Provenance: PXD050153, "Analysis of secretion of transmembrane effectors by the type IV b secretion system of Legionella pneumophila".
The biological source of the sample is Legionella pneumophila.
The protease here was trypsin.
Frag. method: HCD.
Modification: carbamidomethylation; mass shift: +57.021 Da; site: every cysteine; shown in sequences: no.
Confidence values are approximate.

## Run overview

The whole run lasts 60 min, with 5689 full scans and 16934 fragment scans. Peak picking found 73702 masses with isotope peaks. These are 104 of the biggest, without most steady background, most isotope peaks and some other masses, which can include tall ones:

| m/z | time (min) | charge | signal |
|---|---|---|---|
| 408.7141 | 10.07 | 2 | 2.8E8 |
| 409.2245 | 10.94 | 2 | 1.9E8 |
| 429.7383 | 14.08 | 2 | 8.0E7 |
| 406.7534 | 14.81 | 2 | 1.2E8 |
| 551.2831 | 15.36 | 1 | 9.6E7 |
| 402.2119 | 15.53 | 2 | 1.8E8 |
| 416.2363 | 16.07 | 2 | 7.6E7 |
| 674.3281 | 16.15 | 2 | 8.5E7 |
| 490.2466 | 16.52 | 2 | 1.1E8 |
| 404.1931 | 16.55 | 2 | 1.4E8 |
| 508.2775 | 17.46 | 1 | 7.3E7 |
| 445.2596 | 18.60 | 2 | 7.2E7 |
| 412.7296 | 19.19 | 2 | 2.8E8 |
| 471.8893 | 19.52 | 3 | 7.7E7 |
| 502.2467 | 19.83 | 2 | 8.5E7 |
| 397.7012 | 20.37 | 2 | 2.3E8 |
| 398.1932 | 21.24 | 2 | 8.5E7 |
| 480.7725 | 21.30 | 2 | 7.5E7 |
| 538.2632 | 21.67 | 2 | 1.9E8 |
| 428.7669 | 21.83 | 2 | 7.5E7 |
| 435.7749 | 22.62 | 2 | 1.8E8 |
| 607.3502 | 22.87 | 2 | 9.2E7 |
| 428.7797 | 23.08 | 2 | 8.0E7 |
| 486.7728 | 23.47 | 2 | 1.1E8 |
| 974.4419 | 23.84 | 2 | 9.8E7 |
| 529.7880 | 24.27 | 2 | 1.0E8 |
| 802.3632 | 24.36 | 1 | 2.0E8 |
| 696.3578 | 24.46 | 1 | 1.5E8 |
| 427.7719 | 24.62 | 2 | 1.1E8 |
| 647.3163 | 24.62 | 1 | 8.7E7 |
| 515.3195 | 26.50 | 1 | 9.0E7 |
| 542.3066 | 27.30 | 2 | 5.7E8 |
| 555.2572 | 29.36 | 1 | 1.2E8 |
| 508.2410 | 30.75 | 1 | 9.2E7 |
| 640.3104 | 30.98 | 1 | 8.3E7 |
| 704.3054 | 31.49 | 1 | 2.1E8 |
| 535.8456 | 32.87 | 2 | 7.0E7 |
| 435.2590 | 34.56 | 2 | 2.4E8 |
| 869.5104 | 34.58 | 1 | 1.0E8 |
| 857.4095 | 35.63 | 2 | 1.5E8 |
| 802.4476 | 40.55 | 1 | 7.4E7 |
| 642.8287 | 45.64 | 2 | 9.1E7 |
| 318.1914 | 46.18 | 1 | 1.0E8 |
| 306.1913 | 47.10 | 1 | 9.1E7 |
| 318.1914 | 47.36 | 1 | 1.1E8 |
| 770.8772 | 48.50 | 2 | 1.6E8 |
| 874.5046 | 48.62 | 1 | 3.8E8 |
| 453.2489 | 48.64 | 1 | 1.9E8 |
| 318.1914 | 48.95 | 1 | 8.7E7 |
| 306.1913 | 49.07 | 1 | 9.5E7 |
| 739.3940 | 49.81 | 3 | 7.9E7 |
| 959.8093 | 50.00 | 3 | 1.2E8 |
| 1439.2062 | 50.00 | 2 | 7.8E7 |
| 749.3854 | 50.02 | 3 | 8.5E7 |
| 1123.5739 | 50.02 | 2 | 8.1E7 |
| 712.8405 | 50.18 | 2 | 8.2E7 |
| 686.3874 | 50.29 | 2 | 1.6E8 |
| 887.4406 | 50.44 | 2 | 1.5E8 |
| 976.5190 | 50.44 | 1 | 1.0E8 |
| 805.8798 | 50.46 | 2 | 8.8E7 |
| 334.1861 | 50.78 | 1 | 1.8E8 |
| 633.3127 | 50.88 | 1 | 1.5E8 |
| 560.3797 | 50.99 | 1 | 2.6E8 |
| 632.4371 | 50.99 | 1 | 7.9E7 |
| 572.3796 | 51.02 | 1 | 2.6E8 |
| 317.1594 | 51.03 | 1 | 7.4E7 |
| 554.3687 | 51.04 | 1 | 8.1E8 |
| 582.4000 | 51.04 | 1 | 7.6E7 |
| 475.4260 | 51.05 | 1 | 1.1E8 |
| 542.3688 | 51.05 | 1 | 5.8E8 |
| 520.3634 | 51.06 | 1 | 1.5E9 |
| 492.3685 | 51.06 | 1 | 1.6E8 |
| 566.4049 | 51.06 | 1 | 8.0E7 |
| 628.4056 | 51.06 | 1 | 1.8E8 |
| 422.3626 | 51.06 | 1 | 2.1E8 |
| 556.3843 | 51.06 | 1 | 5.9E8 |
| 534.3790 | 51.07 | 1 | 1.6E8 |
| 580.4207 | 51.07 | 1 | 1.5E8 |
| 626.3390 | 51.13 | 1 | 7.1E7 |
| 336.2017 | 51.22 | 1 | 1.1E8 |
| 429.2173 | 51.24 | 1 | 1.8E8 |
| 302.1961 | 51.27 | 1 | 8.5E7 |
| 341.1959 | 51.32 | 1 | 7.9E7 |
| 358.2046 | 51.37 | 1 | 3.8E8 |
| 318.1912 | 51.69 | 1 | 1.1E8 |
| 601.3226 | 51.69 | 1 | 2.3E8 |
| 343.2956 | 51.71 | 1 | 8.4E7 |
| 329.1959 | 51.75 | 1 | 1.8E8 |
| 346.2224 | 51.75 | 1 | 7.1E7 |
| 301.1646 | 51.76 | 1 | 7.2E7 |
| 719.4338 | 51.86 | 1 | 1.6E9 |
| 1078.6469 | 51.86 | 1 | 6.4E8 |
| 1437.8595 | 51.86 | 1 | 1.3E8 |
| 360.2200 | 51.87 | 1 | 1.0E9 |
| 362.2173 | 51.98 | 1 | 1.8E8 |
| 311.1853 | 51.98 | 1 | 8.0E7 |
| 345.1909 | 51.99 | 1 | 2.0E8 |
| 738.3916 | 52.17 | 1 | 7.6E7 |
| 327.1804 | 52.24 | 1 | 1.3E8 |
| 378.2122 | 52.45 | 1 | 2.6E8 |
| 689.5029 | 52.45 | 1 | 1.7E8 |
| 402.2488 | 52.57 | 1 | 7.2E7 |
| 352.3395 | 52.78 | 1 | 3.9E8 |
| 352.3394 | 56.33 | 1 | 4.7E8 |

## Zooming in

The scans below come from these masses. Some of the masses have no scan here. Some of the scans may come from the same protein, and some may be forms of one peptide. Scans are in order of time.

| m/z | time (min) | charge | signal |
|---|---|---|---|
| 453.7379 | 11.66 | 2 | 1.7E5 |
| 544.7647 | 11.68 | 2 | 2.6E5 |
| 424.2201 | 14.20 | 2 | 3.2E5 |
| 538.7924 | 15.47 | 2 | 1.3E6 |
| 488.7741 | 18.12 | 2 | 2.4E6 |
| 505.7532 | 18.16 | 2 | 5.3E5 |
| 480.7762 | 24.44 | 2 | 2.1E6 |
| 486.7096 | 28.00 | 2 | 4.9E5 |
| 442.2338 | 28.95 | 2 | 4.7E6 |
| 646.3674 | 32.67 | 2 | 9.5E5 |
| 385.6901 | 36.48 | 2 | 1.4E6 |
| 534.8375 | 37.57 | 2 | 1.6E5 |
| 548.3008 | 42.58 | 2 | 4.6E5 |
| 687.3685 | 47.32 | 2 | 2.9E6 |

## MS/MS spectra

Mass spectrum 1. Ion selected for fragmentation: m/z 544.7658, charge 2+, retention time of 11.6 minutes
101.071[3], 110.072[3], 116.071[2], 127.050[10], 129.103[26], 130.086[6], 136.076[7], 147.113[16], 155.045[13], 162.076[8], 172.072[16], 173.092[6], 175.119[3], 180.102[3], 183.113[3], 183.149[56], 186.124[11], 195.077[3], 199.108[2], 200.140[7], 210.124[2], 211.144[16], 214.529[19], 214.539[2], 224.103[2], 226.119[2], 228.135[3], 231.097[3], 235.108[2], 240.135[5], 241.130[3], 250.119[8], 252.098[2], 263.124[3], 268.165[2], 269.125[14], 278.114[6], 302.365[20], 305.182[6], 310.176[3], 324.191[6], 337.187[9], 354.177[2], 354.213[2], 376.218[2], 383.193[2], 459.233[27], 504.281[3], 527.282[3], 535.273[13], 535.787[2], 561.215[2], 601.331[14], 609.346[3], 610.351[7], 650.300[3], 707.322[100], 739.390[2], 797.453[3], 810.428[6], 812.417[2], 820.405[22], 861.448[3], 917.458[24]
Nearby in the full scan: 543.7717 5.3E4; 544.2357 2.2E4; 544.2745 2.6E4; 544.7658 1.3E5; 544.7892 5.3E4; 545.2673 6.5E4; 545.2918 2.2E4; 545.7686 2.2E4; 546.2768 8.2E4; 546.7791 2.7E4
Best hit: GNPIGDTESAK, 99%
Fragment annotation: {"147.113": "y1", "305.182": "y3", "535.273": "y5", "650.300": "y6", "707.322": "y7", "820.405": "y8", "917.458": "y9", "459.233": "y9 2+", "172.072": "b2", "269.125": "b3", "129.103": "y1-H2O", "130.086": "y1-NH3", "200.140": "y2-H2O", "155.045": "b2-NH3", "252.098": "b3-NH3", "241.130": "a3", "183.149": "internal-PI-CO", "211.144": "internal-PI", "231.097": "internal-TE", "268.165": "internal-PIG", "383.193": "internal-PIGD"}

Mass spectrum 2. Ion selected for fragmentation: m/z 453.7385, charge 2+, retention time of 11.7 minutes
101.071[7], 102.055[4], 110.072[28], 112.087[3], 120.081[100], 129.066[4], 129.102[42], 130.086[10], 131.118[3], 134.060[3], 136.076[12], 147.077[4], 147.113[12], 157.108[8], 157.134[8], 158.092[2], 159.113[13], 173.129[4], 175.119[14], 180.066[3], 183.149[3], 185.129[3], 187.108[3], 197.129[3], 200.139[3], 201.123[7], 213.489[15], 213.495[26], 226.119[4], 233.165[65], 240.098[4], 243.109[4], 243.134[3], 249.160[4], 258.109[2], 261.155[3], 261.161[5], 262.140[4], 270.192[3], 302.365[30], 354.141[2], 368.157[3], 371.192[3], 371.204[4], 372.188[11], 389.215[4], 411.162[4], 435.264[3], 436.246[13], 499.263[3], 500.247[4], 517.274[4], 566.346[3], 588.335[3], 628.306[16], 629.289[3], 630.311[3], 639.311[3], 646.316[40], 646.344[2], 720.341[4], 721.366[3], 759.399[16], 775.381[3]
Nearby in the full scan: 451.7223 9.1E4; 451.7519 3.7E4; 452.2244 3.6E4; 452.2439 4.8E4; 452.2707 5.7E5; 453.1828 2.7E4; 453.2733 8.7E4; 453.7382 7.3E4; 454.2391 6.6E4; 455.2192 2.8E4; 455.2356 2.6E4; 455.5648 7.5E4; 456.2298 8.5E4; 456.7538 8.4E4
Best hit: FLEQQNK, 65%; FLQEQNK, 25%
More than one peptide fits the precursor and some of the fragments.
Fragment annotation (first sequence): {"147.113": "y1", "261.155": "y2", "389.215": "y3", "517.274": "y4", "759.399": "y6", "261.161": "b2", "646.316": "b5", "129.102": "y1-H2O", "130.086": "y1-NH3", "371.204": "y3-H2O", "499.263": "y4-H2O", "372.188": "b3-H2O", "500.247": "b4-H2O", "628.306": "b5-H2O", "629.289": "b5-NH3", "233.165": "a2", "240.098": "internal-EQ-H2O", "243.109": "internal-QN", "243.134": "internal-LE", "258.109": "internal-EQ", "371.192": "internal-LEQ", "101.071": "imm. Q", "102.055": "imm. E", "120.081": "imm. F"}

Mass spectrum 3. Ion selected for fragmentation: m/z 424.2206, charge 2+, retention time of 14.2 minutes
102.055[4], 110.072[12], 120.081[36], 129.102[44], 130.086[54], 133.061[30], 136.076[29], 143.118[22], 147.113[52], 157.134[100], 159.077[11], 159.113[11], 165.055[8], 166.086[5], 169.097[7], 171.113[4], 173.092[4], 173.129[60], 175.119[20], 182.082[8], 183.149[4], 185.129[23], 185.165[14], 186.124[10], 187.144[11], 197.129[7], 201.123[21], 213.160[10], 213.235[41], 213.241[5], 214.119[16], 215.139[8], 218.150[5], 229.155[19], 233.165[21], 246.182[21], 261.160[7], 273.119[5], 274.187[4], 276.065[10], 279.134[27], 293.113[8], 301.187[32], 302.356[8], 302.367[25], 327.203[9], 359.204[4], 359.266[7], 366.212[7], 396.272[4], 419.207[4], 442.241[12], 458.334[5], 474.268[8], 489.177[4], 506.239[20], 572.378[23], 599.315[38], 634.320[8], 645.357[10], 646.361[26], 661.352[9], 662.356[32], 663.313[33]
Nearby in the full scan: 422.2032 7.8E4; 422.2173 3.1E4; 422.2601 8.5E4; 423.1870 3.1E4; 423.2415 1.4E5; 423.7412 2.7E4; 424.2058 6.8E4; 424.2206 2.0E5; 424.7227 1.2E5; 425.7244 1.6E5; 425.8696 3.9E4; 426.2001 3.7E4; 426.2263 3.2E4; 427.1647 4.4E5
Best hit: DCNVIVK, 99%
Fragment annotation: {"147.113": "y1", "246.182": "y2", "359.266": "y3", "458.334": "y4", "572.378": "y5", "276.065": "b2", "489.177": "b4", "129.102": "y1-H2O", "130.086": "y1-NH3", "229.155": "y2-NH3"}

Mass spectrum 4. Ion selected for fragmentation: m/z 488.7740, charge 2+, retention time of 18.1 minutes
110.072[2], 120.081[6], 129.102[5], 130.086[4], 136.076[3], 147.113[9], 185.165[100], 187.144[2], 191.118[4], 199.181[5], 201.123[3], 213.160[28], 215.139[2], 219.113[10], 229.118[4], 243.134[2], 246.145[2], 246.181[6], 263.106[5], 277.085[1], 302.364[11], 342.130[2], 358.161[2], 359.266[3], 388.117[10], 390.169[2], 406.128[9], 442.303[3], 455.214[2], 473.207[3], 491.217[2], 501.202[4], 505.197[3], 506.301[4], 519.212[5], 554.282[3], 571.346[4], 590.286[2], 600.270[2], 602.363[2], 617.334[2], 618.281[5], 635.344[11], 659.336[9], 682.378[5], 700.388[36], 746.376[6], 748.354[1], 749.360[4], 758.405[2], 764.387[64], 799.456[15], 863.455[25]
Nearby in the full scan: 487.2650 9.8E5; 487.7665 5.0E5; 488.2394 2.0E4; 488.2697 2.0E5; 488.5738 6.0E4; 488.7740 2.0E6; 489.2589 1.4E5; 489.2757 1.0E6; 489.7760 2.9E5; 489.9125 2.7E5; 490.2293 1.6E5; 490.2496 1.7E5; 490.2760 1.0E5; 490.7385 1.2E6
Best hit: IVEEM[Oxidation]IVK, 99%
Fragment annotation: {"147.113": "y1", "246.181": "y2", "359.266": "y3", "506.301": "y4", "635.344": "y5", "764.387": "y6", "863.455": "y7", "213.160": "b2", "618.281": "b5", "129.102": "y1-H2O", "130.086": "y1-NH3", "442.303": "y4-CH4SO", "571.346": "y5-CH4SO", "617.334": "y5-H2O", "700.388": "y6-CH4SO", "746.376": "y6-H2O", "799.456": "y7-CH4SO", "554.282": "b5-CH4SO", "600.270": "b5-H2O", "185.165": "a2", "590.286": "a5", "201.123": "internal-VE-CO", "229.118": "internal-VE", "277.085": "internal-EM[Oxidation]", "358.161": "internal-VEE", "388.117": "internal-EEM[Oxidation]-H2O", "390.169": "internal-EM[Oxidation]I", "406.128": "internal-EEM[Oxidation]", "505.197": "internal-VEEM[Oxidation]", "519.212": "internal-EEM[Oxidation]I"}

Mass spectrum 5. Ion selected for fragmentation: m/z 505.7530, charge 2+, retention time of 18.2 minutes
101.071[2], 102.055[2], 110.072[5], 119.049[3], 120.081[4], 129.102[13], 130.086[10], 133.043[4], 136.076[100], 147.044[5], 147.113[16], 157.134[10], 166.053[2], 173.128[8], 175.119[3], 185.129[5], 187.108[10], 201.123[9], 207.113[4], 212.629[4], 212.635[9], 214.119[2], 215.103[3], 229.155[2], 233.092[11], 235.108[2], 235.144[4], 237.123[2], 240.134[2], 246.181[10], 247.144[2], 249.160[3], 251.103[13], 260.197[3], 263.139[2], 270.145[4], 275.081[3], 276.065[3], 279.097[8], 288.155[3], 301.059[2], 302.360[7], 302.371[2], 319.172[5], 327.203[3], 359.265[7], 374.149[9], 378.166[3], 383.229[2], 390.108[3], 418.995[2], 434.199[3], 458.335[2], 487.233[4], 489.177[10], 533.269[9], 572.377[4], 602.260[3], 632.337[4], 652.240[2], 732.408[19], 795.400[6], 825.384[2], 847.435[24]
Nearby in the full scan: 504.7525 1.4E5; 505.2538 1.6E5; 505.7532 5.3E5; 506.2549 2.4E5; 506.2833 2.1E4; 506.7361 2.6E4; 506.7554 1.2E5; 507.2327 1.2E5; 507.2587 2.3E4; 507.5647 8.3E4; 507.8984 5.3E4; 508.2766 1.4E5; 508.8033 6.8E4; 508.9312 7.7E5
Compared with scan 3, the neutral mass is about 163.06 Da heavier. Shared peaks include scan 3's y1, y2, y3, y4 and y5. Shifted by that mass: scan 3's b4 to 652.240 (b5 here).
Best hit: YDCNVIVK, 99%
Fragment annotation: {"147.113": "y1", "246.181": "y2", "359.265": "y3", "458.335": "y4", "572.377": "y5", "732.408": "y6", "847.435": "y7", "279.097": "b2", "652.240": "b5", "129.102": "y1-H2O", "130.086": "y1-NH3", "229.155": "y2-NH3", "251.103": "a2", "214.119": "internal-NV", "275.081": "internal-CN", "276.065": "internal-DC", "327.203": "internal-NVI", "374.149": "internal-CNV", "390.108": "internal-DCN", "487.233": "internal-CNVI", "489.177": "internal-DCNV", "133.043": "imm. C(cam)", "136.076": "imm. Y"}

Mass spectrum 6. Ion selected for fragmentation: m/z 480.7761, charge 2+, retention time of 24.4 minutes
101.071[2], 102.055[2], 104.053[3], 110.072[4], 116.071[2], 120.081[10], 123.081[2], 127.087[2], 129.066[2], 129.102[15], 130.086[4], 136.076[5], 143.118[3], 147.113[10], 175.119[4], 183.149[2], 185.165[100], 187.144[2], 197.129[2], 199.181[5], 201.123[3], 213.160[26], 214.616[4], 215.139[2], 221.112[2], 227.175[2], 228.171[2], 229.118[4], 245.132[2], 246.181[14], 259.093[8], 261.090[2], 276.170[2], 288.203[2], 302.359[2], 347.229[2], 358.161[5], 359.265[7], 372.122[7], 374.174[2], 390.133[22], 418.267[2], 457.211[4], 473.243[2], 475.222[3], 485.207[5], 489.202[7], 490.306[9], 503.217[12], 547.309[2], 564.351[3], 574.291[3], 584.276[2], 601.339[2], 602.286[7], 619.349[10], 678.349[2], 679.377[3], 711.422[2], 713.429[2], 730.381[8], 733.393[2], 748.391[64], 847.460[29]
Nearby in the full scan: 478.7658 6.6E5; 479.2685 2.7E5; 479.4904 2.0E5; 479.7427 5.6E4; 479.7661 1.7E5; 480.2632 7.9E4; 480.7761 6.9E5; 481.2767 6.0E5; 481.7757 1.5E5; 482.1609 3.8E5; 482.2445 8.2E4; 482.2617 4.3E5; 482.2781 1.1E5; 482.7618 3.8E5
Against scan 4, this peptide measures about 16.00 Da lighter. Recurring here: scan 4's b2, y1, y2 and y3. Shifted by that mass: that scan's b5 to 602.286, y4 to 490.306, y5 to 619.349, y6 to 748.391, y7 to 847.460.
Best hit: IVEEMIVK, 99%
Fragment annotation: {"147.113": "y1", "246.181": "y2", "359.265": "y3", "490.306": "y4", "619.349": "y5", "748.391": "y6", "847.460": "y7", "213.160": "b2", "602.286": "b5", "129.102": "y1-H2O", "130.086": "y1-NH3", "228.171": "y2-H2O", "601.339": "y5-H2O", "730.381": "y6-H2O", "584.276": "b5-H2O", "185.165": "a2", "574.291": "a5", "201.123": "internal-VE-CO", "229.118": "internal-VE", "245.132": "internal-MI", "259.093": "internal-EE", "261.090": "internal-EM", "358.161": "internal-VEE", "372.122": "internal-EEM-H2O", "374.174": "internal-EMI", "390.133": "internal-EEM", "473.243": "internal-EMIV", "489.202": "internal-VEEM", "503.217": "internal-EEMI", "102.055": "imm. E", "104.053": "imm. M"}
Likely also present: LVAMEASLK, charge 2, m/z 481.27; its peaks: y3 347.229, y4 418.267, y5 547.309, y6 678.349

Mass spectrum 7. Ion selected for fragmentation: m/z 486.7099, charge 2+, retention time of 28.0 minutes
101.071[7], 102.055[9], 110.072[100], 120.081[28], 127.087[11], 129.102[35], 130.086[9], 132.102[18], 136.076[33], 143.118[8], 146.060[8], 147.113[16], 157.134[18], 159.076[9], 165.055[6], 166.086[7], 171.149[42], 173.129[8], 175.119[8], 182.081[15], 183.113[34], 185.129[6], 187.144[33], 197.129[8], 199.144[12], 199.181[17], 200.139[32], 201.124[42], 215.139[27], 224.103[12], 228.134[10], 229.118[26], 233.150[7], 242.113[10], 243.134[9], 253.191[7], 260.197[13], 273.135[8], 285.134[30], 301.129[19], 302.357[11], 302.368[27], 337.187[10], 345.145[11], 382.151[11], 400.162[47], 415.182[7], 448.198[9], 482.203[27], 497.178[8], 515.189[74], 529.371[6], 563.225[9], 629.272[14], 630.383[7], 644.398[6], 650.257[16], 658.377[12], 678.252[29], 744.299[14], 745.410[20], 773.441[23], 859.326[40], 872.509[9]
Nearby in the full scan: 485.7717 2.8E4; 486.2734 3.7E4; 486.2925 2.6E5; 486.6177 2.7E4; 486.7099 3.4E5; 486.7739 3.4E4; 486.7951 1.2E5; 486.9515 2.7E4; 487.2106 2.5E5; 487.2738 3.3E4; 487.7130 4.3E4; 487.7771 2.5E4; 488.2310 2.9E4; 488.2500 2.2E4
Best hit: IDDFHYY, 99%
Fragment annotation: {"182.081": "y1", "345.145": "y2", "482.203": "y3", "629.272": "y4", "744.299": "y5", "859.326": "y6", "229.118": "b2", "201.124": "a2", "400.162": "internal-DFH", "448.198": "internal-FHY", "515.189": "internal-DDFH", "563.225": "internal-DFHY", "110.072": "imm. H", "120.081": "imm. F", "136.076": "imm. Y"}

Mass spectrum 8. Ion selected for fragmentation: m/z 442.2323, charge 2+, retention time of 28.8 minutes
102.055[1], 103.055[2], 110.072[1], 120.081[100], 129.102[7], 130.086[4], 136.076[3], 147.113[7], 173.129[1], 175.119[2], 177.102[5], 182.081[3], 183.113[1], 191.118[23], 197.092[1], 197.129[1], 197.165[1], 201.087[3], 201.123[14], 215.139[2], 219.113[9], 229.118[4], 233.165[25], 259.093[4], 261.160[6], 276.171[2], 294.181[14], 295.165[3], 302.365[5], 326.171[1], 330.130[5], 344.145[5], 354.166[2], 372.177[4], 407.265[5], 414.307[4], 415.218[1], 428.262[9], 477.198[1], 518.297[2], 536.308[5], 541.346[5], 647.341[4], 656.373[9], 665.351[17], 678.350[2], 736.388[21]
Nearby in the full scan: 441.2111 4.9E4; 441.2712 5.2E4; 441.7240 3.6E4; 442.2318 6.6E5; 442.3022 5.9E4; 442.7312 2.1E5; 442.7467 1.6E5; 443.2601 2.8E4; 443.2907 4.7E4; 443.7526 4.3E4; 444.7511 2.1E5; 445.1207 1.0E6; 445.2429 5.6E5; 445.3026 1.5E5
Best hit: FAEEIFK, 99%
Fragment annotation: {"147.113": "y1", "294.181": "y2", "407.265": "y3", "536.308": "y4", "665.351": "y5", "736.388": "y6", "219.113": "b2", "477.198": "b4", "129.102": "y1-H2O", "130.086": "y1-NH3", "276.171": "y2-H2O", "518.297": "y4-H2O", "647.341": "y5-H2O", "191.118": "a2", "201.087": "internal-AE", "233.165": "internal-IF-CO", "259.093": "internal-EE", "261.160": "internal-IF", "330.130": "internal-AEE", "354.166": "internal-EEI-H2O", "372.177": "internal-EEI", "102.055": "imm. E", "120.081": "imm. F"}

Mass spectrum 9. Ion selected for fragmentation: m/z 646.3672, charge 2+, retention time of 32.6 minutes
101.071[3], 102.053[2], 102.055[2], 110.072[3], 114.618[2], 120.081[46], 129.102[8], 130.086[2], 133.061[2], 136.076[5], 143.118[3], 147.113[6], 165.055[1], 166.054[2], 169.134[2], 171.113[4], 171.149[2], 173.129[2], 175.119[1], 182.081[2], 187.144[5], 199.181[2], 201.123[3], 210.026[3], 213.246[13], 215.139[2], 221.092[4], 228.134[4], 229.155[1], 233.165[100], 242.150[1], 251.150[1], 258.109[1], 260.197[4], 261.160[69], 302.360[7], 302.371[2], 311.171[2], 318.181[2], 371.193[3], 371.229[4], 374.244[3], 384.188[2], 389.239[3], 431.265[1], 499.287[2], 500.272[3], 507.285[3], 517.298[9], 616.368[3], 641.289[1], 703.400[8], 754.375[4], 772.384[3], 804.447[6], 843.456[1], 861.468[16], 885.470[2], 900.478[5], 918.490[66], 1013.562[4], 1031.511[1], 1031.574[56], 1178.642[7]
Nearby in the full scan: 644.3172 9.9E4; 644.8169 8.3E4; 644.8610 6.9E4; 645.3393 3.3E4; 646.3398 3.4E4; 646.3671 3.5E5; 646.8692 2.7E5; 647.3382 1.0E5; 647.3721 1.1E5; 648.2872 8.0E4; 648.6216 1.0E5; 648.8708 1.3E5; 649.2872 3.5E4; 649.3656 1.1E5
Best hit: IFLGGTSVQELK, 99%
Fragment annotation: {"147.113": "y1", "260.197": "y2", "389.239": "y3", "517.298": "y4", "616.368": "y5", "703.400": "y6", "804.447": "y7", "861.468": "y8", "918.490": "y9", "1031.574": "y10", "1178.642": "y11", "261.160": "b2", "374.244": "b3", "431.265": "b4", "129.102": "y1-H2O", "130.086": "y1-NH3", "371.229": "y3-H2O", "499.287": "y4-H2O", "500.272": "y4-NH3", "843.456": "y8-H2O", "900.478": "y9-H2O", "1013.562": "y10-H2O", "507.285": "y10-H2O 2+", "233.165": "a2", "143.118": "internal-LG-CO", "171.113": "internal-LG", "228.134": "internal-VQ", "258.109": "internal-QE", "318.181": "internal-FLG", "371.193": "internal-QEL", "101.071": "imm. Q", "102.055": "imm. E", "120.081": "imm. F"}

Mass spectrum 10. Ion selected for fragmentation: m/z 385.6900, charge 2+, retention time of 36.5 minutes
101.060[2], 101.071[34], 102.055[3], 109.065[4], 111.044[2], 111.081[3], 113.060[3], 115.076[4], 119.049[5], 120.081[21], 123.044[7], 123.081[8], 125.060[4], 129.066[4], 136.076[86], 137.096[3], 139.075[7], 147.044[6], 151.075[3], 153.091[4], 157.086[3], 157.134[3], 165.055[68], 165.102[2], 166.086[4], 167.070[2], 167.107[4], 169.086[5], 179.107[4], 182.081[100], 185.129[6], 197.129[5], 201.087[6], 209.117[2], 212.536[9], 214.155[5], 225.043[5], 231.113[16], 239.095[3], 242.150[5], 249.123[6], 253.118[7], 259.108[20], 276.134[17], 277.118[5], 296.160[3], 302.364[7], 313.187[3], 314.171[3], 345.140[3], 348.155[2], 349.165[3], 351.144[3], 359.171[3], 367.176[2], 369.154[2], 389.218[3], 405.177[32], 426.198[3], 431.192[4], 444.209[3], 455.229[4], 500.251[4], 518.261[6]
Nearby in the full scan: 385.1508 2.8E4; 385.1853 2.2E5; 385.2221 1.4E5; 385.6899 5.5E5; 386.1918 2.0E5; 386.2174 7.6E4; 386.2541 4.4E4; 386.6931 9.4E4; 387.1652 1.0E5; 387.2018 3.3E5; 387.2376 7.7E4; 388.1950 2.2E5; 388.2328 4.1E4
Best hit: no peptide assigned

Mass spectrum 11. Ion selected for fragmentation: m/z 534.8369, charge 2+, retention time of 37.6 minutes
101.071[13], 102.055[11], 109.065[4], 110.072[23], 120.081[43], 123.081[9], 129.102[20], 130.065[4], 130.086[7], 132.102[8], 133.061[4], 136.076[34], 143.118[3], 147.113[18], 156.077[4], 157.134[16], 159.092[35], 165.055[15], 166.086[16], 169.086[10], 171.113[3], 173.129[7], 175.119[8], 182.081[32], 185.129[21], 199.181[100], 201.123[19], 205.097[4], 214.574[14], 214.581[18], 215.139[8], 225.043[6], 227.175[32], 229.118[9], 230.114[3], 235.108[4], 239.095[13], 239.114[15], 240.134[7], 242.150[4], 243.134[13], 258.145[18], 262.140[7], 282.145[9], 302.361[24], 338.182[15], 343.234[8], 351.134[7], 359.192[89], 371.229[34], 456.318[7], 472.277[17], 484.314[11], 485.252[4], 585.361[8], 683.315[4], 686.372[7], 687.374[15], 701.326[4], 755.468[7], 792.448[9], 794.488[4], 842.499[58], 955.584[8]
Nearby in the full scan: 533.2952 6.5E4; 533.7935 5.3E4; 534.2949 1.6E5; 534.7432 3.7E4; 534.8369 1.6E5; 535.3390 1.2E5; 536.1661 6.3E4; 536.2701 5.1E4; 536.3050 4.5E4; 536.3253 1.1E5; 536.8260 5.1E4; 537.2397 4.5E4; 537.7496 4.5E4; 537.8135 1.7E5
Best hit: LLSGLIIPDK, 99%
Fragment annotation: {"147.113": "y1", "262.140": "y2", "359.192": "y3", "472.277": "y4", "585.361": "y5", "755.468": "y7", "842.499": "y8", "955.584": "y9", "227.175": "b2", "371.229": "b4", "484.314": "b5", "129.102": "y1-H2O", "130.086": "y1-NH3", "199.181": "a2", "343.234": "a4", "456.318": "a5", "240.134": "internal-LSG-H2O", "258.145": "internal-LSG"}

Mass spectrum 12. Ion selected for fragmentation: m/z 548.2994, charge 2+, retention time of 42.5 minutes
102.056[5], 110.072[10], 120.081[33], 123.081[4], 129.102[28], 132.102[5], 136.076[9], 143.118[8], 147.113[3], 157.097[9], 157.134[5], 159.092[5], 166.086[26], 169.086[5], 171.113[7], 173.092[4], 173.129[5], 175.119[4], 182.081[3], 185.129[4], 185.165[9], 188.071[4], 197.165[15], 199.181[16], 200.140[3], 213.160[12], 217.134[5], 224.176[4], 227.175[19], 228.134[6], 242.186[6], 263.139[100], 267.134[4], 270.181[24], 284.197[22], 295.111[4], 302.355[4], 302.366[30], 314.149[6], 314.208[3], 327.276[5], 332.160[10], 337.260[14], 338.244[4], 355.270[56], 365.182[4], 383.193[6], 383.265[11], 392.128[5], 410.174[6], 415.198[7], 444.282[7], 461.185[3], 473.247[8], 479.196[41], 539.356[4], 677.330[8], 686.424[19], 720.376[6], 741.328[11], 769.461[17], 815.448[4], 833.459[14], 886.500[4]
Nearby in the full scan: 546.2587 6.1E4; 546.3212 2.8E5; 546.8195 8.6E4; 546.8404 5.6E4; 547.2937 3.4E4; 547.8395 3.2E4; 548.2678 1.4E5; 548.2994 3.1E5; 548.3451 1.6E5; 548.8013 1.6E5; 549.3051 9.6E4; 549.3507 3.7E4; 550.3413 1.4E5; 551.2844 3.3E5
Best hit: KLIPSFM[Oxidation]PF, 99%
Fragment annotation: {"166.086": "y1", "263.139": "y2", "410.174": "y3", "741.328": "y6", "242.186": "b2", "355.270": "b3", "539.356": "b5", "270.181": "b5 2+", "686.424": "b6", "833.459": "b7", "677.330": "y6-CH4SO", "224.176": "b2-H2O", "337.260": "b3-H2O", "338.244": "b3-NH3", "769.461": "b7-CH4SO", "815.448": "b7-H2O", "327.276": "a3", "199.181": "internal-LI-CO", "227.175": "internal-LI", "295.111": "internal-FM[Oxidation]", "314.149": "internal-PSF-H2O", "332.160": "internal-PSF", "479.196": "internal-PSFM[Oxidation]", "120.081": "imm. F"}

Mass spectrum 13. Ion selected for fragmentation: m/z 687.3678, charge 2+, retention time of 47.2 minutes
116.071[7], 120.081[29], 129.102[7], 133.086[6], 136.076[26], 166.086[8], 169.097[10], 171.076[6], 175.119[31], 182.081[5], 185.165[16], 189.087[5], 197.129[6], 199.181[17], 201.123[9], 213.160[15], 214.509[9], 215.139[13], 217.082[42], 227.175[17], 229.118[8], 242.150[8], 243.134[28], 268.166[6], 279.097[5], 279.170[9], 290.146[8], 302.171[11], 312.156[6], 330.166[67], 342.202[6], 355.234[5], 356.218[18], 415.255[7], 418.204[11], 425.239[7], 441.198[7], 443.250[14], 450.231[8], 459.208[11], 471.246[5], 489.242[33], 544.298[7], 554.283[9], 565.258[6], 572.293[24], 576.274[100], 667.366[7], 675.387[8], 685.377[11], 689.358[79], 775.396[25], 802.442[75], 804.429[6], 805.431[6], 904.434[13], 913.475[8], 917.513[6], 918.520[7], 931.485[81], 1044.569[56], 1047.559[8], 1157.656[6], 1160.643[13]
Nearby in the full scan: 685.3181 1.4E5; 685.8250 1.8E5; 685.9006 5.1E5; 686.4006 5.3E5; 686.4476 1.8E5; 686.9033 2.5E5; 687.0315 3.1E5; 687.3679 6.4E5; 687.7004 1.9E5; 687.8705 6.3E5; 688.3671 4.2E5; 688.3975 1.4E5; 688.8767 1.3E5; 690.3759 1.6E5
Best hit: TDILELLSAQDR, 99%
Fragment annotation: {"175.119": "y1", "290.146": "y2", "418.204": "y3", "489.242": "y4", "576.274": "y5", "689.358": "y6", "802.442": "y7", "931.485": "y8", "1044.569": "y9", "1157.656": "y10", "217.082": "b2", "330.166": "b3", "443.250": "b4", "572.293": "b5", "685.377": "b6", "913.475": "y8-H2O", "312.156": "b3-H2O", "425.239": "b4-H2O", "554.283": "b5-H2O", "667.366": "b6-H2O", "189.087": "a2", "302.171": "a3", "415.255": "a4", "544.298": "a5", "199.181": "internal-IL-CO", "201.123": "internal-LS", "215.139": "internal-LE-CO", "227.175": "internal-IL", "229.118": "internal-DI", "243.134": "internal-LE", "342.202": "internal-DIL", "356.218": "internal-ILE", "471.246": "internal-DILE"}

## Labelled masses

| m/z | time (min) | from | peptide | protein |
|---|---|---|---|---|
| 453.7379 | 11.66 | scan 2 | FLEQQNK (uncertain) | KRT5 of Homo sapiens (or a close relative), a contaminant, if the peptide is right |
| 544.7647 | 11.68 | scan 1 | GNPIGDTESAK | N-acetyl sugar amidotransferase (Q9RDX1) |
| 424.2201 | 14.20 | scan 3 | DCNVIVK | Iron-containing redox enzyme family protein (A0A378K0V4) |
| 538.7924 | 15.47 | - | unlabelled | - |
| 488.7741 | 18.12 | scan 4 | IVEEM[Oxidation]IVK | Putative phosphate transport regulator (A0A129EV21) |
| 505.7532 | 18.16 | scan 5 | YDCNVIVK | Iron-containing redox enzyme family protein (A0A378K0V4) |
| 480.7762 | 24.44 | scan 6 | IVEEMIVK | Putative phosphate transport regulator (A0A129EV21) |
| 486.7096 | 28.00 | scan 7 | IDDFHYY | N-acetyl sugar amidotransferase (Q9RDX1) |
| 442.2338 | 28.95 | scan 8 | FAEEIFK | N-acetyl sugar amidotransferase (Q9RDX1) |
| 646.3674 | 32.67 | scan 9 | IFLGGTSVQELK | N-acetyl sugar amidotransferase (Q9RDX1) |
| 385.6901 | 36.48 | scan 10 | unlabelled | - |
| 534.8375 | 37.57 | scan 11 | LLSGLIIPDK | ABC transporter ATP-binding protein (A0AAN5PHI1) |
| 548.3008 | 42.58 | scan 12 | KLIPSFM[Oxidation]PF | Putative phosphate transport regulator (A0A129EV21) |
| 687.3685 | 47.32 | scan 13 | TDILELLSAQDR | Putative phosphate transport regulator (A0A129EV21) |

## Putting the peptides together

- Scans 1, 7, 8 and 9: 4 peptides of N-acetyl sugar amidotransferase (Q9RDX1). These scans cover residues 228-238, 252-263, 336-342 and 386-392 of its 460 residues.
- Scans 3 and 5: 2 peptides of Iron-containing redox enzyme family protein (NCTC12000_00074, A0A378K0V4). These scans cover residues 74-81 of its 308 residues.
- Scans 4, 6, 12 and 13: 3 peptides of Putative phosphate transport regulator (NCTC12000_00718, A0A129EV21). These scans cover residues 81-92, 114-122 and 155-162 of its 223 residues.